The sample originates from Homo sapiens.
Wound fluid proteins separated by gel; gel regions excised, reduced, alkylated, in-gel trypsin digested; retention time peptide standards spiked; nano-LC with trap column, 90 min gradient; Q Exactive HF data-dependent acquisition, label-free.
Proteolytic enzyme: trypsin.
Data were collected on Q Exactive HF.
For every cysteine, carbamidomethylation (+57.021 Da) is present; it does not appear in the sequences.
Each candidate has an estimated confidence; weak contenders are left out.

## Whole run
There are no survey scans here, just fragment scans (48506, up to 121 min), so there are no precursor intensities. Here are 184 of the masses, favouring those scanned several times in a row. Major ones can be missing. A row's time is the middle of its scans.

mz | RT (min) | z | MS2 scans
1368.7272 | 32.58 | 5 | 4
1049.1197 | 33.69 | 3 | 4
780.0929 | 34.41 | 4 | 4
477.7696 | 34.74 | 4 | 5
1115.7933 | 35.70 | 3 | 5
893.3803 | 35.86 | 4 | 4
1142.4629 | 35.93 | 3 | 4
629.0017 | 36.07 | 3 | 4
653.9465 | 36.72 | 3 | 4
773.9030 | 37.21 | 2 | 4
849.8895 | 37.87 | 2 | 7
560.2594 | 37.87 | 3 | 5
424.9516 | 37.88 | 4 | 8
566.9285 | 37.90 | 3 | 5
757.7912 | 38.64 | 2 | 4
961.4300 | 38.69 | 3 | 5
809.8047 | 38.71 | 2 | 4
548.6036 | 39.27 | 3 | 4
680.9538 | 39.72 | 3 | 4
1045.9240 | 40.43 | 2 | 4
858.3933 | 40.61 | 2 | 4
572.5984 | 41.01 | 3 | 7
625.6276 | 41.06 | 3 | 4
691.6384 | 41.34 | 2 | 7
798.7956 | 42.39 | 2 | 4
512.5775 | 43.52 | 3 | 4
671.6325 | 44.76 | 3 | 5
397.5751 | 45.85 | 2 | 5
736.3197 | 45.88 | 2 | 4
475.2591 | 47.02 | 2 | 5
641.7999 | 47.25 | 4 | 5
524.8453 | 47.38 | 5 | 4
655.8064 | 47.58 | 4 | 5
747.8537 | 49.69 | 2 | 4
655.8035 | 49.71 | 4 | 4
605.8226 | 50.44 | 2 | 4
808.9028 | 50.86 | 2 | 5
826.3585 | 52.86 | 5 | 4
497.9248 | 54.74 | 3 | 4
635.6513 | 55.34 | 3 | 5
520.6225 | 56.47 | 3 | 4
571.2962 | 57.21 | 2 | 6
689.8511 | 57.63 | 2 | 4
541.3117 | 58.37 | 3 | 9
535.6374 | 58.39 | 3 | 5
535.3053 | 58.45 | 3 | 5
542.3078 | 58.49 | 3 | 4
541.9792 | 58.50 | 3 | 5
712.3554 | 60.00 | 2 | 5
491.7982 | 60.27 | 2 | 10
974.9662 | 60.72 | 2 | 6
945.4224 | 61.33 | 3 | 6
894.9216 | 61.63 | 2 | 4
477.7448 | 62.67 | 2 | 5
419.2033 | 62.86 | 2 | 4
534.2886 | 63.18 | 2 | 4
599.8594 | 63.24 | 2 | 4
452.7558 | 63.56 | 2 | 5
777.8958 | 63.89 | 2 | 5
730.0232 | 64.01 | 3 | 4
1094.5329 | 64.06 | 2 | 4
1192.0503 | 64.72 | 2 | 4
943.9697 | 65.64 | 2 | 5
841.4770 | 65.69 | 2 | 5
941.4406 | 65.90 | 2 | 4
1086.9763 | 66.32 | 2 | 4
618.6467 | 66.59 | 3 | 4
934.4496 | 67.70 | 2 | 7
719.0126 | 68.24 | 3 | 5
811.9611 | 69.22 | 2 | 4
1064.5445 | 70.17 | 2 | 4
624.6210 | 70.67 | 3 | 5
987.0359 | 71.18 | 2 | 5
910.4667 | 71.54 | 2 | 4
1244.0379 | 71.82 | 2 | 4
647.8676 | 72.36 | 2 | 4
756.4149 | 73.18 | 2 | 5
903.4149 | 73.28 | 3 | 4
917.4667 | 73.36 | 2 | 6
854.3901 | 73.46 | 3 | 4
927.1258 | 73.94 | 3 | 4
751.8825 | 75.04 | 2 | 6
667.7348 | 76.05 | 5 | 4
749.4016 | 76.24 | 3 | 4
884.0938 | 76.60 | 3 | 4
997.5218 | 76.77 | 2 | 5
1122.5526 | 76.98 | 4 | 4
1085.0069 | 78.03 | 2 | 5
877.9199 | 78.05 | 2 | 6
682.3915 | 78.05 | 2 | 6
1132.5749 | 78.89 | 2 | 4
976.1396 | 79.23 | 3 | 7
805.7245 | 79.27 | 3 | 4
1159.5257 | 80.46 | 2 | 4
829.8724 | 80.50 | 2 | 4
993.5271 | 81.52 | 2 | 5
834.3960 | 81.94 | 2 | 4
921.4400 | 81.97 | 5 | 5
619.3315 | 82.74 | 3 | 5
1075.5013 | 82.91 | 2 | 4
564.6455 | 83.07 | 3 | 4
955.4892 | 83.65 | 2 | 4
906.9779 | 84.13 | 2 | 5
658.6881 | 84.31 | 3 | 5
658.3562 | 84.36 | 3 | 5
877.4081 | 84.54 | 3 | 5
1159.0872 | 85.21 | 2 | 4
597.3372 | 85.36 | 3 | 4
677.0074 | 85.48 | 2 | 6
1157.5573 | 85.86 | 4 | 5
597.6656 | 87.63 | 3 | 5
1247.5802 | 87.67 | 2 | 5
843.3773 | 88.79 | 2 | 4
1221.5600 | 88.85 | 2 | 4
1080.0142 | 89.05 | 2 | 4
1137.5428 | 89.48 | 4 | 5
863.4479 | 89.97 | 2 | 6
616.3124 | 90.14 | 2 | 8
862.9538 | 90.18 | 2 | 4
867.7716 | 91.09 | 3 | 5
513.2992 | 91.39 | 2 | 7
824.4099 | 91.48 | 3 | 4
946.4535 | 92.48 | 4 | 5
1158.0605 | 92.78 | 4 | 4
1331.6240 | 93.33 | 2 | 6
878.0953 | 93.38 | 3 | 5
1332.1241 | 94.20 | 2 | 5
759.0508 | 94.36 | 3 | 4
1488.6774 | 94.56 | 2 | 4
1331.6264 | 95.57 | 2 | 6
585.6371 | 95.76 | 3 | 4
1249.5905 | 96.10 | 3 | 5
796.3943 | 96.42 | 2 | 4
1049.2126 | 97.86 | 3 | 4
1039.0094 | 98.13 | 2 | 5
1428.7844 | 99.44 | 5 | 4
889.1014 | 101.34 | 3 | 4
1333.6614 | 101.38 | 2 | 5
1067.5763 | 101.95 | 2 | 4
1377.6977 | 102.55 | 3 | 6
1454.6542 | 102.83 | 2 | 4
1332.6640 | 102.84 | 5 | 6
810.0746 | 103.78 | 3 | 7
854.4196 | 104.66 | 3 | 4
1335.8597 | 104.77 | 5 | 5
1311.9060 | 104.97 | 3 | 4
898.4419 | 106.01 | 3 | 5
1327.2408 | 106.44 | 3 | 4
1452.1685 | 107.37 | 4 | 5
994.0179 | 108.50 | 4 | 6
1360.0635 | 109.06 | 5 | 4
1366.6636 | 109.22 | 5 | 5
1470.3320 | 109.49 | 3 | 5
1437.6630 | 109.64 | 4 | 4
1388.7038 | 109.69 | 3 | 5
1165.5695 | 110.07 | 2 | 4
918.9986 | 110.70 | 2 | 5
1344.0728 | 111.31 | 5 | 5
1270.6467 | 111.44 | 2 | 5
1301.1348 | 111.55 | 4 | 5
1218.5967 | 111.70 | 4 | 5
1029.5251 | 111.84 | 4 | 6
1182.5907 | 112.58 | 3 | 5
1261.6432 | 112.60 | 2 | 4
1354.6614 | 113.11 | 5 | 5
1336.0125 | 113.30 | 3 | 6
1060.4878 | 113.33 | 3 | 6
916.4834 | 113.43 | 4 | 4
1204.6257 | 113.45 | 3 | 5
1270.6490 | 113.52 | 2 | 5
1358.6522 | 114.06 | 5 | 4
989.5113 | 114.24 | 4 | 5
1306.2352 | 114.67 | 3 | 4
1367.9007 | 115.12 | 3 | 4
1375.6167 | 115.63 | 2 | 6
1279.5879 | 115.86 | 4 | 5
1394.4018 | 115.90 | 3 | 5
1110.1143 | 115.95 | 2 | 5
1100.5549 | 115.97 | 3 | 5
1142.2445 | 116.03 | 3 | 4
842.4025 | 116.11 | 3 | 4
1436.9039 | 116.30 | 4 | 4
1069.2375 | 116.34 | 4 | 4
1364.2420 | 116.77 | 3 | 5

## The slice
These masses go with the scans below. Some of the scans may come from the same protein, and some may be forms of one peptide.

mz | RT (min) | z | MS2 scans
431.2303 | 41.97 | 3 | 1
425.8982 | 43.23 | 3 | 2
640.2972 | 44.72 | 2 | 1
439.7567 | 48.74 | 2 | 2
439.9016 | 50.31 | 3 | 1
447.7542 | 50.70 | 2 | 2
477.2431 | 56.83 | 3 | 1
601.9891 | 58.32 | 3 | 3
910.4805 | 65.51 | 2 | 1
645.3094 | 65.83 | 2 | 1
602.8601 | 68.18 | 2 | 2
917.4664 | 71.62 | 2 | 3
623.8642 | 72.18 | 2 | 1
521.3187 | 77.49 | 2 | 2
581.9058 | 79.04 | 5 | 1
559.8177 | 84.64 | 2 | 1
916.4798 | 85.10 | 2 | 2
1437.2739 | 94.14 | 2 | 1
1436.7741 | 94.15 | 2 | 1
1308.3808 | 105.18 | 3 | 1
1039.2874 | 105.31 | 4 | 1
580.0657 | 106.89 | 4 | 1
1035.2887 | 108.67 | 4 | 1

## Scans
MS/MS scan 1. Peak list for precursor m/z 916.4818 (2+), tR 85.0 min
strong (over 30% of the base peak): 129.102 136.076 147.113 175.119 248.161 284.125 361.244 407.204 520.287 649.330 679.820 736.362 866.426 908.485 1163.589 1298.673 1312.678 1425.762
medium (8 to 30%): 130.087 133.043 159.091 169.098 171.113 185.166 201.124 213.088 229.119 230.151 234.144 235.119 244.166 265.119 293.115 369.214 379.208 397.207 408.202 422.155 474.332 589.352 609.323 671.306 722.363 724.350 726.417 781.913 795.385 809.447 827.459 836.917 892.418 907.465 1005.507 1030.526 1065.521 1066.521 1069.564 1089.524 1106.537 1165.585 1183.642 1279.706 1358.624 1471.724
Fragment matches: 147.113 (y1 +K), 248.161 (y2 +T), 361.244 (y3 +I), 474.332 (y4 +I), 589.352 (y5 +D), 726.417 (y6 +H), 827.459 (y7 +T), 1183.642 (y10 +NEL), 1312.678 (y11 +E), 1425.762 (y12 +L), 781.913 (y13²⁺ +H), 407.204 (b3 +(+27.99)-LQH), 520.287 (b4 +L), 649.330 (b5 +E), 892.418 (b7 +NE), 1005.507 (b8 +L), 1106.537 (b9 +T), 1358.624 (b11 +HD), 679.820 (b11²⁺), 1471.724 (b12 +I), 736.362 (b12²⁺), 129.102 (y1-H2O), 130.087 (y1-NH3), 230.151 (y2-H2O), 809.447 (y7-H2O), 1089.524 (b9-NH3), 671.306 (b11-NH3²⁺), 379.208 (a3), 907.465 (p-H2O²⁺), 201.124 (internal DI-CO), 229.119 (internal DI)
Rank 1: (+27.99)-LQHLENELTHDIITK
Confidence: good, 85%
Protein: Alpha-1-antitrypsin (SERPINA1, P01009)

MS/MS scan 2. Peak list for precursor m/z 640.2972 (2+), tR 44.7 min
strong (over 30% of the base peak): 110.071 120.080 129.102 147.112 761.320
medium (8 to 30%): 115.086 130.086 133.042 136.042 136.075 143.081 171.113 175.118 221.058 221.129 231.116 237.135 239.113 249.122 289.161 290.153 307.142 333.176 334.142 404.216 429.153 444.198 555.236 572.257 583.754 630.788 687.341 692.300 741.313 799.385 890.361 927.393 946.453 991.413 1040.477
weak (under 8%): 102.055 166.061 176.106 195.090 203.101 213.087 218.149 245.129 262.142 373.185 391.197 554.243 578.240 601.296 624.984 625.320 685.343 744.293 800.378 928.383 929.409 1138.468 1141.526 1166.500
Fragment matches: 147.112 (y1 +K), 307.142 (y2 +C), 444.198 (y3 +H), 572.257 (y4 +Q), 685.343 (y5 +I), 799.385 (y6 +N), 946.453 (y7 +F), 1166.500 (y9 +GM(+31.99)), 583.754 (y9²⁺), 171.113 (b2 +LG), 334.142 (b3 +M(+31.99)), 129.102 (y1-H2O), 130.086 (y1-NH3), 110.071 (Imm-H), 120.080 (Imm-F), 133.042 (Imm-C(cam))
Rank 1: LGM(+31.99)FNIQHCK
Confidence: good, 90%
Protein: Alpha-1-antitrypsin (SERPINA1, P01009)

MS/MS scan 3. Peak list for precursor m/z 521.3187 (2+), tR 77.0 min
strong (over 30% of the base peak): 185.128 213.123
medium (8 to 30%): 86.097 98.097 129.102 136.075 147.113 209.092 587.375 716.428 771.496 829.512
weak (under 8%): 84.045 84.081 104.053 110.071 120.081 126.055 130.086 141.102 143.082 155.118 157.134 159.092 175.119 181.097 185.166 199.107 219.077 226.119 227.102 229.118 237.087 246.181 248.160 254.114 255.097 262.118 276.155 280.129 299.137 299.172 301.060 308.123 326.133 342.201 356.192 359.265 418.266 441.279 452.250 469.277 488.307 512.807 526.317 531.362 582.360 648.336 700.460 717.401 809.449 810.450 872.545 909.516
Fragment matches: 147.113 (y1 +K), 248.160 (y2 +T), 418.266 (y4 +GI), 716.428 (y7 +GQL), 829.512 (y8 +L), 213.123 (b2 +(+26.02)-SV), 129.102 (y1-H2O), 130.086 (y1-NH3), 185.128 (a2), 512.807 (p-NH3²⁺), 299.172 (internal LGQ), 356.192 (internal GQLG), 84.045 (Imm-Q-NH3), 84.081 (Imm-K-NH3), 86.097 (Imm-L/I)
Rank 1: (+26.02)-SVLGQLGITK
Confidence: fair, 80%
Protein: Alpha-1-antitrypsin (SERPINA1, P01009), if the peptide is right

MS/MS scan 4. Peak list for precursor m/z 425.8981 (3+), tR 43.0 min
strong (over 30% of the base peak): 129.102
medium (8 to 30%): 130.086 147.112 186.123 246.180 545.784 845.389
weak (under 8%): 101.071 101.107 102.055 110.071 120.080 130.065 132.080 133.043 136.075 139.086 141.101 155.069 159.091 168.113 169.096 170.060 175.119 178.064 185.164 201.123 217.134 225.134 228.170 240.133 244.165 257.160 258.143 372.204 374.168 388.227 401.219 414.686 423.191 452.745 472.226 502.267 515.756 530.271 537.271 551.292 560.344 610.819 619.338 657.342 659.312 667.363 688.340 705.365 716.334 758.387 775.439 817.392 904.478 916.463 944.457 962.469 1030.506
Fragment matches: 147.112 (y1 +K), 246.180 (y2 +V), 619.338 (y5 +PFE), 775.439 (y6 +R), 388.227 (y6²⁺), 904.478 (y7 +E), 452.745 (y7²⁺), 545.784 (y8²⁺ +W), 186.123 (b2 +GK), 372.204 (b3 +W), 657.342 (b5 +ER), 1030.506 (b8 +PFE), 515.756 (b8²⁺), 129.102 (y1-H2O), 130.086 (y1-NH3), 228.170 (y2-H2O), 537.271 (y8-NH3²⁺), 168.113 (b2-H2O), 169.096 (b2-NH3), 374.168 (internal PFE), 472.226 (internal WER), 530.271 (internal ERPF), 101.107 (Imm-K), 102.055 (Imm-E), 120.080 (Imm-F), 159.091 (Imm-W)
Rank 1: GKWERPFEVK
Confidence: firm, 99%
Protein: Alpha-1-antitrypsin (SERPINA1, P01009)

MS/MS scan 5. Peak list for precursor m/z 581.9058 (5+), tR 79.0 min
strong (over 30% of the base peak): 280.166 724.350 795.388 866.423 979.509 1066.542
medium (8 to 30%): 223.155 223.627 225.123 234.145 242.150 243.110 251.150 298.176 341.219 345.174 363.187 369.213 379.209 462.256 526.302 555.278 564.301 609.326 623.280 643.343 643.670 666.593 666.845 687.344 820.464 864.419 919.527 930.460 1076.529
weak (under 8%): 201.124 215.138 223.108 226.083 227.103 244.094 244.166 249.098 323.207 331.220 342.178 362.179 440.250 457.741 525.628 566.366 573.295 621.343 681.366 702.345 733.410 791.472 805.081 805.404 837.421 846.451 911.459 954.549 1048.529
Fragment matches: 331.220 (y2 +RR), 223.627 (y3²⁺ +D), 345.174 (y5²⁺ +NE), 564.301 (y13³⁺), 643.670 (y15³⁺ +TH), 681.366 (y16³⁺ +L), 805.404 (y19³⁺ +ENE), 242.150 (b2 +LQ), 379.209 (b3 +H), 621.343 (b5 +LE), 864.419 (b7 +NE), 666.845 (y10-NH3²⁺), 225.123 (b2-NH3), 362.179 (b3-NH3), 979.509 (b16-NH3²⁺)
Rank 1: LQHLENELTHDIITK(+42.05)FLENEDRR
Confidence: speculative, 30%
Protein: Alpha-1-antitrypsin (SERPINA1, P01009), if the peptide is right

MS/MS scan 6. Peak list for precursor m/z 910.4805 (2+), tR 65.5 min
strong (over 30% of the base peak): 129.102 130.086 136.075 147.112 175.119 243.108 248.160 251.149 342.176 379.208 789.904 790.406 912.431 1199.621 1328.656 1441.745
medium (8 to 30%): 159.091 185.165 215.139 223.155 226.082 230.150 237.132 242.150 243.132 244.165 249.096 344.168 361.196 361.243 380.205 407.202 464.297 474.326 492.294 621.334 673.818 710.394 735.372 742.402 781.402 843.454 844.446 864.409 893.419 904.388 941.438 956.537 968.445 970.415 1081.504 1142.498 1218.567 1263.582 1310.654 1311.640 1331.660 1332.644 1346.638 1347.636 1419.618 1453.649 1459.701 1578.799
Relative to scan 1, this peptide measures about 12.00 Da lighter. Recurring here: scan 1's y1, y2, y3 and y4. Shifted by that mass, divided by the ion's charge: that scan's b11 to 1346.638, b11²⁺ to 673.818, b12 to 1459.701.
Fragment matches: 147.112 (y1 +K), 248.160 (y2 +T), 361.243 (y3 +I), 474.326 (y4 +I), 742.402 (y6 +H(+15.99)D), 843.454 (y7 +T), 956.537 (y8 +L), 1199.621 (y10 +NE), 1328.656 (y11 +E), 1441.745 (y12 +L), 1578.799 (y13 +H), 789.904 (y13²⁺), 242.150 (b2 +LQ), 379.208 (b3 +H), 492.294 (b4 +L), 621.334 (b5 +E), 735.372 (b6 +N), 864.409 (b7 +E), 1346.638 (b11), 673.818 (b11²⁺), 1459.701 (b12 +I), 129.102 (y1-H2O), 130.086 (y1-NH3), 230.150 (y2-H2O), 1310.654 (y11-H2O), 1311.640 (y11-NH3), 781.402 (y13-NH3²⁺), 361.196 (b3-H2O), 464.297 (a4), 215.139 (internal LT), 223.155 (internal HL-CO), 243.132 (internal LE), 251.149 (internal HL), 790.406 (y13²⁺ M+1), 1347.636 (b11 M+1)
Rank 1: LQHLENELTH(+15.99)DIITK
Confidence: fair, 75%
Protein: Alpha-1-antitrypsin (SERPINA1, P01009), if the peptide is right

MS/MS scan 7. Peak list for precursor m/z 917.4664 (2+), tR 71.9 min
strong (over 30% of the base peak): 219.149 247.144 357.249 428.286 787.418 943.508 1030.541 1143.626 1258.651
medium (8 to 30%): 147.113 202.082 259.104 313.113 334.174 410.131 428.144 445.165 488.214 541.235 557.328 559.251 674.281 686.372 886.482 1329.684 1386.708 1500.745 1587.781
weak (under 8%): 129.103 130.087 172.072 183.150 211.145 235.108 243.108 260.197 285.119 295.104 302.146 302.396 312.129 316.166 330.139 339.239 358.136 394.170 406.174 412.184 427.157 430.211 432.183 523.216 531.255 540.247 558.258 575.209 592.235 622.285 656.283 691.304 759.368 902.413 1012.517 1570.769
Fragment matches: 147.113 (y1 +K), 260.197 (y2 +L), 357.249 (y3 +P), 428.286 (y4 +A), 557.328 (y5 +E), 686.372 (y6 +E), 787.418 (y7 +T), 886.482 (y8 +V), 943.508 (y9 +G), 1030.541 (y10 +S), 1143.626 (y11 +L), 1258.651 (y12 +D), 1329.684 (y13 +A), 1386.708 (y14 +G), 1500.745 (y15 +N), 1587.781 (y16 +S), 247.144 (b2 +VF), 334.174 (b3 +S), 691.304 (b7), 129.103 (y1-H2O), 130.087 (y1-NH3), 339.239 (y3-H2O), 1570.769 (y16-NH3), 316.166 (b3-H2O), 430.211 (b4-H2O), 488.214 (b5-NH3), 559.251 (b6-NH3), 674.281 (b7-NH3), 219.149 (a2), 172.072 (internal NG), 183.150 (internal PL-CO), 202.082 (internal SN), 211.145 (internal PL), 235.108 (internal FS), 243.108 (internal NGA), 259.104 (internal SNG), 330.139 (internal SNGA), 358.136 (internal NGAD), 406.174 (internal FSNG)
Rank 1: VFSNGADLSGVTEEAPLK
Confidence: firm, 99%
Protein: Alpha-1-antitrypsin (SERPINA1, P01009)

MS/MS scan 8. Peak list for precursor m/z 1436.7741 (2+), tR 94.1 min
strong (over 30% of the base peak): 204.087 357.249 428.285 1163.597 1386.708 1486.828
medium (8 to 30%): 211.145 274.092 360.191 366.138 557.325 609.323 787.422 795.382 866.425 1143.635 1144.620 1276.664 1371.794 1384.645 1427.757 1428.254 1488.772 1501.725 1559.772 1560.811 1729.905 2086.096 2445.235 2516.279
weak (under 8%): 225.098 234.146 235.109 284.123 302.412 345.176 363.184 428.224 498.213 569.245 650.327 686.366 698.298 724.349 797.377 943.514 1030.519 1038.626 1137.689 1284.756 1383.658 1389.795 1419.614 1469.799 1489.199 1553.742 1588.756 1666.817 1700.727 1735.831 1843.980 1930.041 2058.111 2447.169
Fragment matches: 357.249 (y3 +PLK), 428.285 (y4 +A), 557.325 (y5 +E), 686.366 (y6 +E), 787.422 (y7 +T), 943.514 (y9 +GV), 1143.635 (y11 +LS), 1386.708 (y14 +GAD), 1486.828 (b14), 1729.905 (b17 +GAD), 1930.041 (b19 +LS), 2086.096 (b21 +GV), 2445.235 (b24 +TEE), 2516.279 (b25 +A), 1469.799 (b14-NH3), 2058.111 (a21), 1427.757 (p-H2O²⁺), 1428.254 (p-NH3²⁺), 211.145 (internal PL), 235.109 (internal FS), 345.176 (internal SGVT)
Rank 1: (+42.01)-SVLGQLGITKVFSNGADLSGVTEEAPLK
Confidence: speculative, 35%
Protein: Alpha-1-antitrypsin (SERPINA1, P01009), if the peptide is right

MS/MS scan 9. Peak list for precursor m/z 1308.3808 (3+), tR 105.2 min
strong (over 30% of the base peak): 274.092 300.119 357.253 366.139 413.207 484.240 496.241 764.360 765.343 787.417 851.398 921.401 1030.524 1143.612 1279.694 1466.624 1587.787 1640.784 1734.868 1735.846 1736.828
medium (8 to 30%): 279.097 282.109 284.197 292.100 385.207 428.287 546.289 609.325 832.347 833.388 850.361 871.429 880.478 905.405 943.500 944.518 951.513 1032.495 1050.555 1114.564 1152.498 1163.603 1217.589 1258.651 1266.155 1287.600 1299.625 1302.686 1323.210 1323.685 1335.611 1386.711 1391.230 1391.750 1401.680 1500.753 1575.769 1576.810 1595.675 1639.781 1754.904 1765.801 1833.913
Fragment matches: 357.253 (y3 +PLK), 428.287 (y4 +A), 787.417 (y7 +TEE), 943.500 (y9 +GV), 1030.524 (y10 +S), 1143.612 (y11 +L), 1258.651 (y12 +D), 1386.711 (y14 +GA), 1500.753 (y15 +N), 1587.787 (y16 +S), 1734.868 (y17 +F), 1833.913 (y18 +V), 1266.155 (y25²⁺), 851.398 (b8), 385.207 (y7-H2O²⁺), 833.388 (b8-H2O), 284.197 (internal LGI)
Rank 1: LSITGTYDLKSVLGQLGITKVFSNGADLSGVTEEAPLK at M+1
Confidence: tentative, 55%
Protein: Alpha-1-antitrypsin (SERPINA1, P01009), if the peptide is right

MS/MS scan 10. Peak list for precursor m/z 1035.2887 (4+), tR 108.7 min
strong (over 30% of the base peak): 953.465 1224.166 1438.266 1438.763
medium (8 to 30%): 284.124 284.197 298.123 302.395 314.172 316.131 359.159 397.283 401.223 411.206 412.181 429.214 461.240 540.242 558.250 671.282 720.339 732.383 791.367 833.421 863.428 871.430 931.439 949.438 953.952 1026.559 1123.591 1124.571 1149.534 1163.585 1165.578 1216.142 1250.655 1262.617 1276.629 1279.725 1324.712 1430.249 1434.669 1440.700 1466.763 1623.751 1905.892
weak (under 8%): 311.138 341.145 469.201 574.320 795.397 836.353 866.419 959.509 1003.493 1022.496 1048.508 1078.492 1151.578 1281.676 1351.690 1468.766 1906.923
Fragment matches: 732.383 (y6), 863.428 (y7 +M), 1123.591 (y9 +FL), 1466.763 (y12 +PFV), 1324.712 (y22²⁺), 1438.763 (y24²⁺ +PM), 959.509 (y24³⁺), 359.159 (b4), 558.250 (b7 +AGA), 836.353 (b9 +MF), 949.438 (b10 +L), 1078.492 (b11 +E), 1149.534 (b12 +A), 1262.617 (b13 +I), 1351.690 (y11-H2O), 1216.142 (y20-NH3²⁺), 1430.249 (y24-NH3²⁺), 341.145 (b4-H2O), 412.181 (b5-H2O), 469.201 (b6-H2O), 540.242 (b7-H2O), 671.282 (b8-H2O), 931.439 (b10-H2O), 298.123 (internal PMS-H2O), 314.172 (internal LEA), 316.131 (internal PMS), 429.214 (internal IPMS), 461.240 (internal FLEA)
Rank 1: GTEAAGAMFLEAIPMSIPPEVKFNK(+42.01)PFVFLMIEQNTK
Confidence: speculative, 20%
Alternative assignments: GTEAAGAMFLEAIPMSIPPEVK(+42.01)FNKPFVFLMIEQNTK (speculative, 15%)
Protein: Alpha-1-antitrypsin (SERPINA1, P01009), if the peptide is right

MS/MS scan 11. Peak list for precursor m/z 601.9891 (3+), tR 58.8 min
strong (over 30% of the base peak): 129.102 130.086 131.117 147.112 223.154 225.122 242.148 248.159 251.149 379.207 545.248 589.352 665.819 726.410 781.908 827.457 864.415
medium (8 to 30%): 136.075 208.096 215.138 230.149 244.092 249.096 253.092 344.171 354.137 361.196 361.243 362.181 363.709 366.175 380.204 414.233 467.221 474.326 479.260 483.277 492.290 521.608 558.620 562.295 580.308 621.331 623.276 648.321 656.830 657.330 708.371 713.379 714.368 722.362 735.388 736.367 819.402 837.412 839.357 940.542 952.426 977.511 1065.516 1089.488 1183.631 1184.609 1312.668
Against scan 1, the neutral mass is about 28.00 Da lighter. Shared peaks include scan 1's y3, y4, y5, y6, y7, y10, y11 and y13²⁺. Moved by the same mass, divided by the ion's charge: that scan's b3 to 379.207, b4 to 492.290, b5 to 621.331, b7 to 864.415, b11²⁺ to 665.819.
Fragment matches: 147.112 (y1 +K), 248.159 (y2 +T), 361.243 (y3 +I), 474.326 (y4 +I), 589.352 (y5 +D), 726.410 (y6 +H), 363.709 (y6²⁺), 827.457 (y7 +T), 414.233 (y7²⁺), 940.542 (y8 +L), 1183.631 (y10 +NE), 1312.668 (y11 +E), 713.379 (y12²⁺ +L), 781.908 (y13²⁺ +H), 521.608 (y13³⁺), 242.148 (b2 +LQ), 379.207 (b3 +H), 492.290 (b4 +L), 621.331 (b5 +E), 864.415 (b7 +NE), 665.819 (b11²⁺), 722.362 (b12²⁺ +I), 129.102 (y1-H2O), 130.086 (y1-NH3), 230.149 (y2-H2O), 648.321 (y11-NH3²⁺), 225.122 (b2-NH3), 361.196 (b3-H2O), 362.181 (b3-NH3), 215.138 (internal LT), 223.154 (internal HL-CO), 244.092 (internal EN), 251.149 (internal HL), 253.092 (internal HD), 354.137 (internal THD), 366.175 (internal HDI), 467.221 (internal LTHD), 479.260 (internal HDII)
Rank 1: LQHLENELTHDIITK
Confidence: firm, 99%
Protein: Alpha-1-antitrypsin (SERPINA1, P01009)

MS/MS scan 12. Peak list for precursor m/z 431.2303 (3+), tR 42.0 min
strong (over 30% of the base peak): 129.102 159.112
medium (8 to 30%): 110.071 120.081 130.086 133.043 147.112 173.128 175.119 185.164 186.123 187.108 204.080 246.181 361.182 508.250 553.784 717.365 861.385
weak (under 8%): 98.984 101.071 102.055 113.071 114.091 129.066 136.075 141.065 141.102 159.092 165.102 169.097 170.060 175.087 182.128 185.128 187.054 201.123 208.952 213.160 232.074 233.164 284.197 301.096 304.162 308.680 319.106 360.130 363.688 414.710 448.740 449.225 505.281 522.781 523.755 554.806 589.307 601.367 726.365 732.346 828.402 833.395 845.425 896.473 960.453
Fragment matches: 147.112 (y1 +K), 246.181 (y2 +V), 553.784 (y8²⁺), 186.123 (b2 +GK), 523.755 (b8²⁺), 129.102 (y1-H2O), 130.086 (y1-NH3), 169.097 (b2-NH3), 102.055 (Imm-E), 120.081 (Imm-F), 159.092 (Imm-W)
Rank 1: GKW(+15.99)ERPFEVK
Confidence: speculative, 30%
Alternative assignments: GKWERP(+15.99)FEVK (speculative, 5%)
Protein: Alpha-1-antitrypsin (SERPINA1, P01009), if the peptide is right

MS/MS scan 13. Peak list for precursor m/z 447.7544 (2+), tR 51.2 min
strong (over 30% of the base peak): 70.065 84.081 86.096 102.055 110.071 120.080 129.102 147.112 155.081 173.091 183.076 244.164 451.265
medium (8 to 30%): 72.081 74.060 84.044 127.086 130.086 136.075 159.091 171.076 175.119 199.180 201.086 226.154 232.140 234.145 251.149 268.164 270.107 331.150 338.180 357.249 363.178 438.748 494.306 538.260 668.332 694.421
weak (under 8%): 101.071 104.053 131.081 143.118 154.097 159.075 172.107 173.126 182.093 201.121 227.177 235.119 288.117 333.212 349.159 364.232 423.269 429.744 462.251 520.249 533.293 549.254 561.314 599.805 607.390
Fragment matches: 147.112 (y1 +K), 244.164 (y2 +P), 357.249 (y3 +L), 494.306 (y4 +H), 607.390 (y5 +L), 694.421 (y6 +S), 201.086 (b2 +(+42.01)-SA), 288.117 (b3 +S), 538.260 (b5 +LH), 129.102 (y1-H2O), 130.086 (y1-NH3), 226.154 (y2-H2O), 183.076 (b2-H2O), 270.107 (b3-H2O), 520.249 (b5-H2O), 102.055 (a1), 173.091 (a2), 438.748 (p-H2O²⁺), 131.081 (internal AS-CO), 159.075 (internal AS), 173.126 (internal SL-CO), 201.121 (internal SL), 251.149 (internal LH), 338.180 (internal SLH), 364.232 (internal LHL), 451.265 (internal SLHL), 70.065 (Imm-P), 84.081 (Imm-K-NH3), 86.096 (Imm-L/I), 110.071 (Imm-H)
Rank 1: (+42.01)-SASLHLPK
Confidence: good, 90%
Protein: Alpha-1-antitrypsin (SERPINA1, P01009)

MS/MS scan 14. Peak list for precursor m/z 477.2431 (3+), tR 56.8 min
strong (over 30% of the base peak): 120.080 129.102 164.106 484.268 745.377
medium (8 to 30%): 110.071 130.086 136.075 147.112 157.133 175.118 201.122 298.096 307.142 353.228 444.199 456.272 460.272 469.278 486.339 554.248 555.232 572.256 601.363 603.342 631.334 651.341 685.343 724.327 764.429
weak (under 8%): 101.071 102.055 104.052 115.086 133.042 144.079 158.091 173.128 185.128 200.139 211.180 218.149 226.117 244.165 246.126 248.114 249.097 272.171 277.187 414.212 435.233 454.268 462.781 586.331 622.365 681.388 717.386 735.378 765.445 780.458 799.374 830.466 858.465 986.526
Compared with scan 2, this peptide measures about 150.13 Da heavier. Shared peaks include that scan's y1, y2, y3, y4 and y5. Moved by the same mass: scan 2's b3 to 484.268 (b4 here).
Fragment matches: 147.112 (y1 +K), 307.142 (y2 +C), 444.199 (y3 +H), 572.256 (y4 +Q), 685.343 (y5 +I), 353.228 (b3 +(+26.02)-RLG), 484.268 (b4 +M), 631.334 (b5 +F), 745.377 (b6 +N), 858.465 (b7 +I), 986.526 (b8 +Q), 129.102 (y1-H2O), 130.086 (y1-NH3), 554.248 (y4-H2O), 555.232 (y4-NH3), 456.272 (a4), 603.342 (a5), 717.386 (a6), 830.466 (a7), 298.096 (internal HC), 101.071 (Imm-Q), 104.052 (Imm-M), 110.071 (Imm-H), 120.080 (Imm-F), 133.042 (Imm-C(cam))
Rank 1: (+26.02)-RLGMFNIQHCK
Confidence: good, 85%
Protein: Alpha-1-antitrypsin (SERPINA1, P01009)

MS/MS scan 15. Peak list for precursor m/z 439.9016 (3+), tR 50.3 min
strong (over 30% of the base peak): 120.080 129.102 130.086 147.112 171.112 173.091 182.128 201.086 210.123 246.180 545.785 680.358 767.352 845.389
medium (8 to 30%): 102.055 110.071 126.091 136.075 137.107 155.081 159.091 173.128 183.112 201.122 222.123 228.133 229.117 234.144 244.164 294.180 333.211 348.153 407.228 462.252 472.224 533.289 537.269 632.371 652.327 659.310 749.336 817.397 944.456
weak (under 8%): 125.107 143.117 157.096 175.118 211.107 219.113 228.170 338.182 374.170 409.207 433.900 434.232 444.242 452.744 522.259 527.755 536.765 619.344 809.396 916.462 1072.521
Compared with scan 4, the neutral mass is about 42.01 Da heavier. Shared peaks include scan 4's y1, y2, y5, y7²⁺ and y8²⁺. Shifted by that mass, divided by the ion's charge: scan 4's b2 to 228.133, b8 to 1072.521, b8²⁺ to 536.765.
Fragment matches: 147.112 (y1 +K), 246.180 (y2 +V), 619.344 (y5 +PFE), 452.744 (y7²⁺ +ER), 545.785 (y8²⁺ +W), 228.133 (b2 +(+42.01)-GK), 1072.521 (b8), 536.765 (b8²⁺), 129.102 (y1-H2O), 130.086 (y1-NH3), 228.170 (y2-H2O), 537.269 (y8-NH3²⁺), 210.123 (b2-H2O), 211.107 (b2-NH3), 527.755 (b8-H2O²⁺), 433.900 (p-H2O³⁺), 434.232 (p-NH3³⁺), 374.170 (internal PFE), 472.224 (internal WER), 102.055 (Imm-E), 120.080 (Imm-F), 159.091 (Imm-W)
Rank 1: (+42.01)-GKWERPFEVK
Confidence: fair, 65%
Alternative assignments: GK(+42.01)WERPFEVK (speculative, 20%)
Protein: Alpha-1-antitrypsin (SERPINA1, P01009)

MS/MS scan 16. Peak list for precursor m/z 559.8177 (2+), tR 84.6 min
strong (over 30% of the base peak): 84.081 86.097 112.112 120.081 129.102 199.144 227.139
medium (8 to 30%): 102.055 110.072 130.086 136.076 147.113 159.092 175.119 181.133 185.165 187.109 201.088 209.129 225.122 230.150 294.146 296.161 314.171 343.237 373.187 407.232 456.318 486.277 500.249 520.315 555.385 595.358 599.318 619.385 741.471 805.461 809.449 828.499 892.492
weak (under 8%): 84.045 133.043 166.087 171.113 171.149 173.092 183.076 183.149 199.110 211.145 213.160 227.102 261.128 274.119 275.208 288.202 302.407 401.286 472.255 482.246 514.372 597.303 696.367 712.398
Fragment matches: 147.113 (y1 +K), 294.146 (y2 +M(+15.99)), 407.232 (y3 +L), 520.315 (y4 +L), 619.385 (y5 +V), 805.461 (y6 +W), 892.492 (y7 +S), 227.139 (b2 +(+26.02)-LS), 314.171 (b3 +S), 500.249 (b4 +W), 599.318 (b5 +V), 712.398 (b6 +L), 129.102 (y1-H2O), 130.086 (y1-NH3), 230.150 (y2-CH4SO), 456.318 (y4-CH4SO), 555.385 (y5-CH4SO), 828.499 (y7-CH4SO), 209.129 (b2-H2O), 296.161 (b3-H2O), 482.246 (b4-H2O), 112.112 (a1), 199.144 (a2), 472.255 (a4), 185.165 (internal VL-CO), 213.160 (internal VL), 261.128 (internal LM(+15.99)), 274.119 (internal SW), 373.187 (internal SWV), 84.081 (Imm-K-NH3), 86.097 (Imm-L/I), 159.092 (Imm-W)
Rank 1: (+26.02)-LSSWVLLM(+15.99)K
Confidence: good, 90%
Protein: Alpha-1-antitrypsin (SERPINA1, P01009)

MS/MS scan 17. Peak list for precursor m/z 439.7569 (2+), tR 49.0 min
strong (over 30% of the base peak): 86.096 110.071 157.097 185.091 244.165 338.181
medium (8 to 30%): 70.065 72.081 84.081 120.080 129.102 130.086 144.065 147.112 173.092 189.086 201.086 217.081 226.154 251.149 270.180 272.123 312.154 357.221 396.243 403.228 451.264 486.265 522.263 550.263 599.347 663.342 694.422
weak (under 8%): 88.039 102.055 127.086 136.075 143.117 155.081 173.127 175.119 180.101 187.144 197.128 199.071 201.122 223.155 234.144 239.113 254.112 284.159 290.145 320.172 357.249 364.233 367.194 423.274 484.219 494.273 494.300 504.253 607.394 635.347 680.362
Relative to scan 13, this peptide measures about 16.00 Da lighter. The peaks in common include scan 13's y1, y2, y3, y5 and y6. Shifted by that mass: scan 13's b2 to 185.091, b3 to 272.123, b5 to 522.263.
Fragment matches: 147.112 (y1 +K), 244.165 (y2 +P), 357.249 (y3 +L), 607.394 (y5 +LH), 694.422 (y6 +S), 185.091 (b2 +(+26.02)-SA), 272.123 (b3 +S), 522.263 (b5 +LH), 635.347 (b6 +L), 129.102 (y1-H2O), 130.086 (y1-NH3), 226.154 (y2-H2O), 254.112 (b3-H2O), 367.194 (b4-H2O), 504.253 (b5-H2O), 157.097 (a2), 494.273 (a5), 173.127 (internal SL-CO), 201.122 (internal SL), 223.155 (internal LH-CO), 251.149 (internal LH), 320.172 (internal SLH-H2O), 338.181 (internal SLH), 364.233 (internal LHL), 451.264 (internal SLHL), 70.065 (Imm-P), 84.081 (Imm-K-NH3), 86.096 (Imm-L/I), 110.071 (Imm-H)
Rank 1: (+26.02)-SASLHLPK
Confidence: tentative, 60%
Protein: Alpha-1-antitrypsin (SERPINA1, P01009), if the peptide is right

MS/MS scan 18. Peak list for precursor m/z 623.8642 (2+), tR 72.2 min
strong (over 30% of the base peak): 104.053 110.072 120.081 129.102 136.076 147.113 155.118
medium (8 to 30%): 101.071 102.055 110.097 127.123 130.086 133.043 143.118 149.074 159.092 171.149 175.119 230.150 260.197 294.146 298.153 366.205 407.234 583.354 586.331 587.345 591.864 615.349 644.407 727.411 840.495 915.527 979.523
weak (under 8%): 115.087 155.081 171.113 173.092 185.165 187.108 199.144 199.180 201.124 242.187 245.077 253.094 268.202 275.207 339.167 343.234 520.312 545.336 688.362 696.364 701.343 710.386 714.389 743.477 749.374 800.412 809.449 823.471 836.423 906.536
Relative to scan 16, the neutral mass is about 128.09 Da heavier. Shared peaks include that scan's y1, y2, y3 and y4. Moved by the same mass: that scan's b5 to 727.411 (b6 here), b6 to 840.495 (b7 here).
Fragment matches: 147.113 (y1 +K), 294.146 (y2 +M(+15.99)), 407.234 (y3 +L), 520.312 (y4 +L), 979.523 (y8), 155.118 (b1 +(+26.02)-K), 268.202 (b2 +L), 727.411 (b6), 840.495 (b7 +L), 129.102 (y1-H2O), 130.086 (y1-NH3), 230.150 (y2-CH4SO), 343.234 (y3-CH4SO), 915.527 (y8-CH4SO), 710.386 (b6-NH3), 823.471 (b7-NH3), 127.123 (a1), 591.864 (p-CH4SO²⁺), 615.349 (p-NH3²⁺), 104.053 (Imm-M), 159.092 (Imm-W)
Rank 1: (+26.02)-KLSSWVLLM(+15.99)K
Confidence: good, 85%
Protein: Alpha-1-antitrypsin (SERPINA1, P01009)

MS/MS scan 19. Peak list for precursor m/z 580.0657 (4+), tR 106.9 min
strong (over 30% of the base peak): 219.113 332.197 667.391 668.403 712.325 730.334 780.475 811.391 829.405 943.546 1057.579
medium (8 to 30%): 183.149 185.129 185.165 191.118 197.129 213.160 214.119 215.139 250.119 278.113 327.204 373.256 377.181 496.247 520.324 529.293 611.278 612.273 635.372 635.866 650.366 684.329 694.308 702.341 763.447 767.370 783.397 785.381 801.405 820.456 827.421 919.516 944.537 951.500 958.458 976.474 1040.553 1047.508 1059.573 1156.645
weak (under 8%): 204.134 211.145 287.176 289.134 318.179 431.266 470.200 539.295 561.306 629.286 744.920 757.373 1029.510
Fragment matches: 204.134 (y2 +GK), 668.403 (y5 +FFK(+42.05)), 744.920 (y12²⁺), 629.286 (b5), 730.334 (b6 +T), 829.405 (b7 +V), 976.474 (b8 +F), 1047.508 (b9 +A), 1057.579 (b17²⁺), 496.247 (b4-H2O), 611.278 (b5-H2O), 612.273 (b5-NH3), 712.325 (b6-H2O), 811.391 (b7-H2O), 958.458 (b8-H2O), 1029.510 (b9-H2O), 215.139 (a2), 702.341 (a6), 801.405 (a7), 318.179 (internal VFA), 327.204 (internal LVN), 332.197 (internal FAL), 377.181 (internal VNY), 431.266 (internal VFAL)
Rank 1: ELDRDTVFALVNYIFFK(+42.05)GK
Confidence: speculative, 35%
Protein: Alpha-1-antitrypsin (SERPINA1, P01009), if the peptide is right

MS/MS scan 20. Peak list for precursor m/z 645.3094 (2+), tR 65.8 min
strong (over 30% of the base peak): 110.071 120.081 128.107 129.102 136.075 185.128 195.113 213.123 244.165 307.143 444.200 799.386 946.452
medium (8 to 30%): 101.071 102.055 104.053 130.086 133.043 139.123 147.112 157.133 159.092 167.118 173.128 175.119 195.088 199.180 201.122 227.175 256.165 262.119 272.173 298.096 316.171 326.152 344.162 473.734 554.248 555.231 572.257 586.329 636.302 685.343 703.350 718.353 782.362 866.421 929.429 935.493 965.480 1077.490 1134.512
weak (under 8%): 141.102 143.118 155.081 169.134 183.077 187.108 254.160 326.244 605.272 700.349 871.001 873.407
Against scan 2, the neutral mass is about 10.02 Da heavier. Recurring here: scan 2's y1, y2, y3, y4, y5, y6 and y7. Moved by the same mass: that scan's b3 to 344.162.
Fragment matches: 147.112 (y1 +K), 307.143 (y2 +C), 444.200 (y3 +H), 572.257 (y4 +Q), 685.343 (y5 +I), 799.386 (y6 +N), 946.452 (y7 +F), 473.734 (y7²⁺), 1077.490 (y8 +M), 1134.512 (y9 +G), 213.123 (b2 +(+42.01)-LG), 344.162 (b3 +M), 605.272 (b5 +FN), 718.353 (b6 +I), 129.102 (y1-H2O), 130.086 (y1-NH3), 554.248 (y4-H2O), 555.231 (y4-NH3), 782.362 (y6-NH3), 929.429 (y7-NH3), 195.113 (b2-H2O), 326.152 (b3-H2O), 700.349 (b6-H2O), 128.107 (a1), 185.128 (a2), 316.171 (a3), 636.302 (p-H2O²⁺), 262.119 (internal FN), 298.096 (internal HC), 101.071 (Imm-Q), 104.053 (Imm-M), 110.071 (Imm-H), 120.081 (Imm-F), 133.043 (Imm-C(cam))
Rank 1: (+42.01)-LGMFNIQHCK
Confidence: good, 90%
Protein: Alpha-1-antitrypsin (SERPINA1, P01009)

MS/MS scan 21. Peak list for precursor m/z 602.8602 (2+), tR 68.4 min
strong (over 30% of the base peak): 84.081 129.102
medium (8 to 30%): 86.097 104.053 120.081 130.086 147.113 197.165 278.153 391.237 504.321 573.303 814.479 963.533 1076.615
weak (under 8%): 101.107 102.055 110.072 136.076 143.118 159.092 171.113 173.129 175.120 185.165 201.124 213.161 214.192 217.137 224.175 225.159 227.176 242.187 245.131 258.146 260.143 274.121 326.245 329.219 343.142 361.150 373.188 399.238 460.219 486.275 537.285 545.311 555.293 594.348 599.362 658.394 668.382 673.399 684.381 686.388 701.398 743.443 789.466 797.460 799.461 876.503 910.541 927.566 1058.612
Fragment matches: 147.113 (y1 +K), 278.153 (y2 +M), 391.237 (y3 +L), 504.321 (y4 +L), 789.466 (y6 +WV), 876.503 (y7 +S), 963.533 (y8 +S), 1076.615 (y9 +L), 242.187 (b2 +KL), 329.219 (b3 +S), 701.398 (b6 +SWV), 814.479 (b7 +L), 927.566 (b8 +L), 1058.612 (b9 +M), 129.102 (y1-H2O), 130.086 (y1-NH3), 260.143 (y2-H2O), 224.175 (b2-H2O), 225.159 (b2-NH3), 797.460 (b7-NH3), 910.541 (b8-NH3), 101.107 (a1), 214.192 (a2), 673.399 (a6), 594.348 (p-NH3²⁺), 173.129 (internal LS-CO), 185.165 (internal VL-CO), 201.124 (internal LS), 213.161 (internal VL), 217.137 (internal LM-CO), 227.176 (internal LL), 245.131 (internal LM), 274.121 (internal SW), 326.245 (internal VLL), 343.142 (internal SSW-H2O), 361.150 (internal SSW), 373.188 (internal SWV), 399.238 (internal WVL), 460.219 (internal SSWV), 84.081 (Imm-K-NH3), 86.097 (Imm-L/I), 104.053 (Imm-M), 159.092 (Imm-W)
Rank 1: KLSSWVLLMK
Confidence: firm, 99%
Protein: Alpha-1-antitrypsin (SERPINA1, P01009)

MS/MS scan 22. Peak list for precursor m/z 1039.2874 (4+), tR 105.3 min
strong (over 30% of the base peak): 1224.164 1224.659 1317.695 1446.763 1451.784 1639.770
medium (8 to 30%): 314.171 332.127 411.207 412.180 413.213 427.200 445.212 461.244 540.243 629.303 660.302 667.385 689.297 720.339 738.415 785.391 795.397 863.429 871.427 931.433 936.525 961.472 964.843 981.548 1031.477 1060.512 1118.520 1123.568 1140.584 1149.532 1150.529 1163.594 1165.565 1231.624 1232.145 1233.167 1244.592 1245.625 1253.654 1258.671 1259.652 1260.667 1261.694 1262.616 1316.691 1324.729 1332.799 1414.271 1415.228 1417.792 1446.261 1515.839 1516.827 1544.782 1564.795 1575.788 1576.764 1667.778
Fragment matches: 863.429 (y7), 1123.568 (y9 +FL), 1224.659 (y20²⁺), 1324.729 (y22²⁺ +SI), 1446.763 (y24²⁺ +PM(+15.99)), 964.843 (y24³⁺), 689.297 (b8), 1149.532 (b12), 1262.616 (b13 +I), 412.180 (b5-H2O), 540.243 (b7-H2O), 931.433 (b10-H2O), 1244.592 (b13-H2O), 314.171 (internal LEA), 332.127 (internal PM(+15.99)S), 445.212 (internal IPM(+15.99)S), 1150.529 (b12 M+1)
Rank 1: GTEAAGAMFLEAIPM(+15.99)SIPPEVK(+42.05)FNKPFVFLMIEQNTK
Confidence: speculative, 15%
Alternative assignments: GTEAAGAMFLEAIPM(+15.99)SIPPEVKFNK(+42.05)PFVFLMIEQNTK (speculative, 15%)
Protein: Alpha-1-antitrypsin (SERPINA1, P01009), if the peptide is right

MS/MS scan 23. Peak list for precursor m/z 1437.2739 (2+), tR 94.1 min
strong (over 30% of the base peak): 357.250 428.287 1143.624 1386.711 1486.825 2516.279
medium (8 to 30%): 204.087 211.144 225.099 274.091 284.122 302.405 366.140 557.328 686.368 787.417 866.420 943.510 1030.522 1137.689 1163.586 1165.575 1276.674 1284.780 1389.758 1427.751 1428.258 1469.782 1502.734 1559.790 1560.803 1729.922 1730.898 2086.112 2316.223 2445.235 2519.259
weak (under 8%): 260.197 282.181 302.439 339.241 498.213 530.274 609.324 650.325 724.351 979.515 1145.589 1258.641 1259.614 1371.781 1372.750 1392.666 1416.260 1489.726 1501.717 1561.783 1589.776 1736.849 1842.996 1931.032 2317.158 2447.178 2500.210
Fragment matches: 260.197 (y2 +LK), 357.250 (y3 +P), 428.287 (y4 +A), 557.328 (y5 +E), 686.368 (y6 +E), 787.417 (y7 +T), 943.510 (y9 +GV), 1030.522 (y10 +S), 1143.624 (y11 +L), 1258.641 (y12 +D), 1386.711 (y14 +GA), 1730.898 (b17), 1931.032 (b19 +LS), 2317.158 (b23), 339.241 (y3-H2O), 282.181 (b3-H2O), 1469.782 (b14-H2O), 2500.210 (b25-NH3), 1428.258 (p-H2O²⁺), 211.144 (internal PL)
Rank 1: SVLGQLGITK(+43.01)VFSNGADLSGVTEEAPLK
Confidence: tentative, 40%
Protein: Alpha-1-antitrypsin (SERPINA1, P01009), if the peptide is right

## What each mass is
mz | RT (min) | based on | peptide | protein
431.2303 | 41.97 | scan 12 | GKW(+15.99)ERPFEVK (only a guess) | SERPINA1, if the peptide is right
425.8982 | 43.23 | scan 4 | GKWERPFEVK | SERPINA1
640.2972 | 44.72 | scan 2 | LGM(+31.99)FNIQHCK | SERPINA1
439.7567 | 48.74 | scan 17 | (+26.02)-SASLHLPK (uncertain) | SERPINA1, if the peptide is right
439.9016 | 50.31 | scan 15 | (+42.01)-GKWERPFEVK (site uncertain) | SERPINA1
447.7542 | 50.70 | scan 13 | (+42.01)-SASLHLPK | SERPINA1
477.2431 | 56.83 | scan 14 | (+26.02)-RLGMFNIQHCK | SERPINA1
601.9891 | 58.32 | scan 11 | LQHLENELTHDIITK | SERPINA1
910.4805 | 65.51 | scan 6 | LQHLENELTH(+15.99)DIITK (uncertain) | SERPINA1, if the peptide is right
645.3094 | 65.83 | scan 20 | (+42.01)-LGMFNIQHCK | SERPINA1
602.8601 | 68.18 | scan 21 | KLSSWVLLMK | SERPINA1
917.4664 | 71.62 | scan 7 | VFSNGADLSGVTEEAPLK | SERPINA1
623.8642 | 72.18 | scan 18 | (+26.02)-KLSSWVLLM(+15.99)K | SERPINA1
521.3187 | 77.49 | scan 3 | (+26.02)-SVLGQLGITK (uncertain) | SERPINA1, if the peptide is right
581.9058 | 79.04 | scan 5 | LQHLENELTHDIITK(+42.05)FLENEDRR (only a guess) | SERPINA1, if the peptide is right
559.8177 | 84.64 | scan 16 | (+26.02)-LSSWVLLM(+15.99)K | SERPINA1
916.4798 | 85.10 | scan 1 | (+27.99)-LQHLENELTHDIITK | SERPINA1
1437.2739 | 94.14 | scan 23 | SVLGQLGITK(+43.01)VFSNGADLSGVTEEAPLK (only a guess) | SERPINA1, if the peptide is right
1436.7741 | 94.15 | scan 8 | (+42.01)-SVLGQLGITKVFSNGADLSGVTEEAPLK (only a guess) | SERPINA1, if the peptide is right
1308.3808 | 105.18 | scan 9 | LSITGTYDLKSVLGQLGITKVFSNGADLSGVTEEAPLK at M+1 (uncertain) | SERPINA1, if the peptide is right
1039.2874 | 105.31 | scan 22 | GTEAAGAMFLEAIPM(+15.99)SIPPEVK(+42.05)FNKPFVFLMIEQNTK (only a guess) | SERPINA1, if the peptide is right
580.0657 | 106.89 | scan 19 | ELDRDTVFALVNYIFFK(+42.05)GK (only a guess) | SERPINA1, if the peptide is right
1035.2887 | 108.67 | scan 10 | GTEAAGAMFLEAIPMSIPPEVKFNK(+42.01)PFVFLMIEQNTK (only a guess) | SERPINA1, if the peptide is right

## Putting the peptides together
- Scans 1, 2, 4, 7, 11, 13, 14, 15, 16, 18, 20 and 21: 8 peptides of Alpha-1-antitrypsin (SERPINA1, P01009). These scans cover residues 216-225, 247-267, 284-298, 307-314 and 335-352 of its 418 residues. Scans 3, 5, 6, 8, 9, 10, 12, 17, 19, 22 and 23 may belong here too.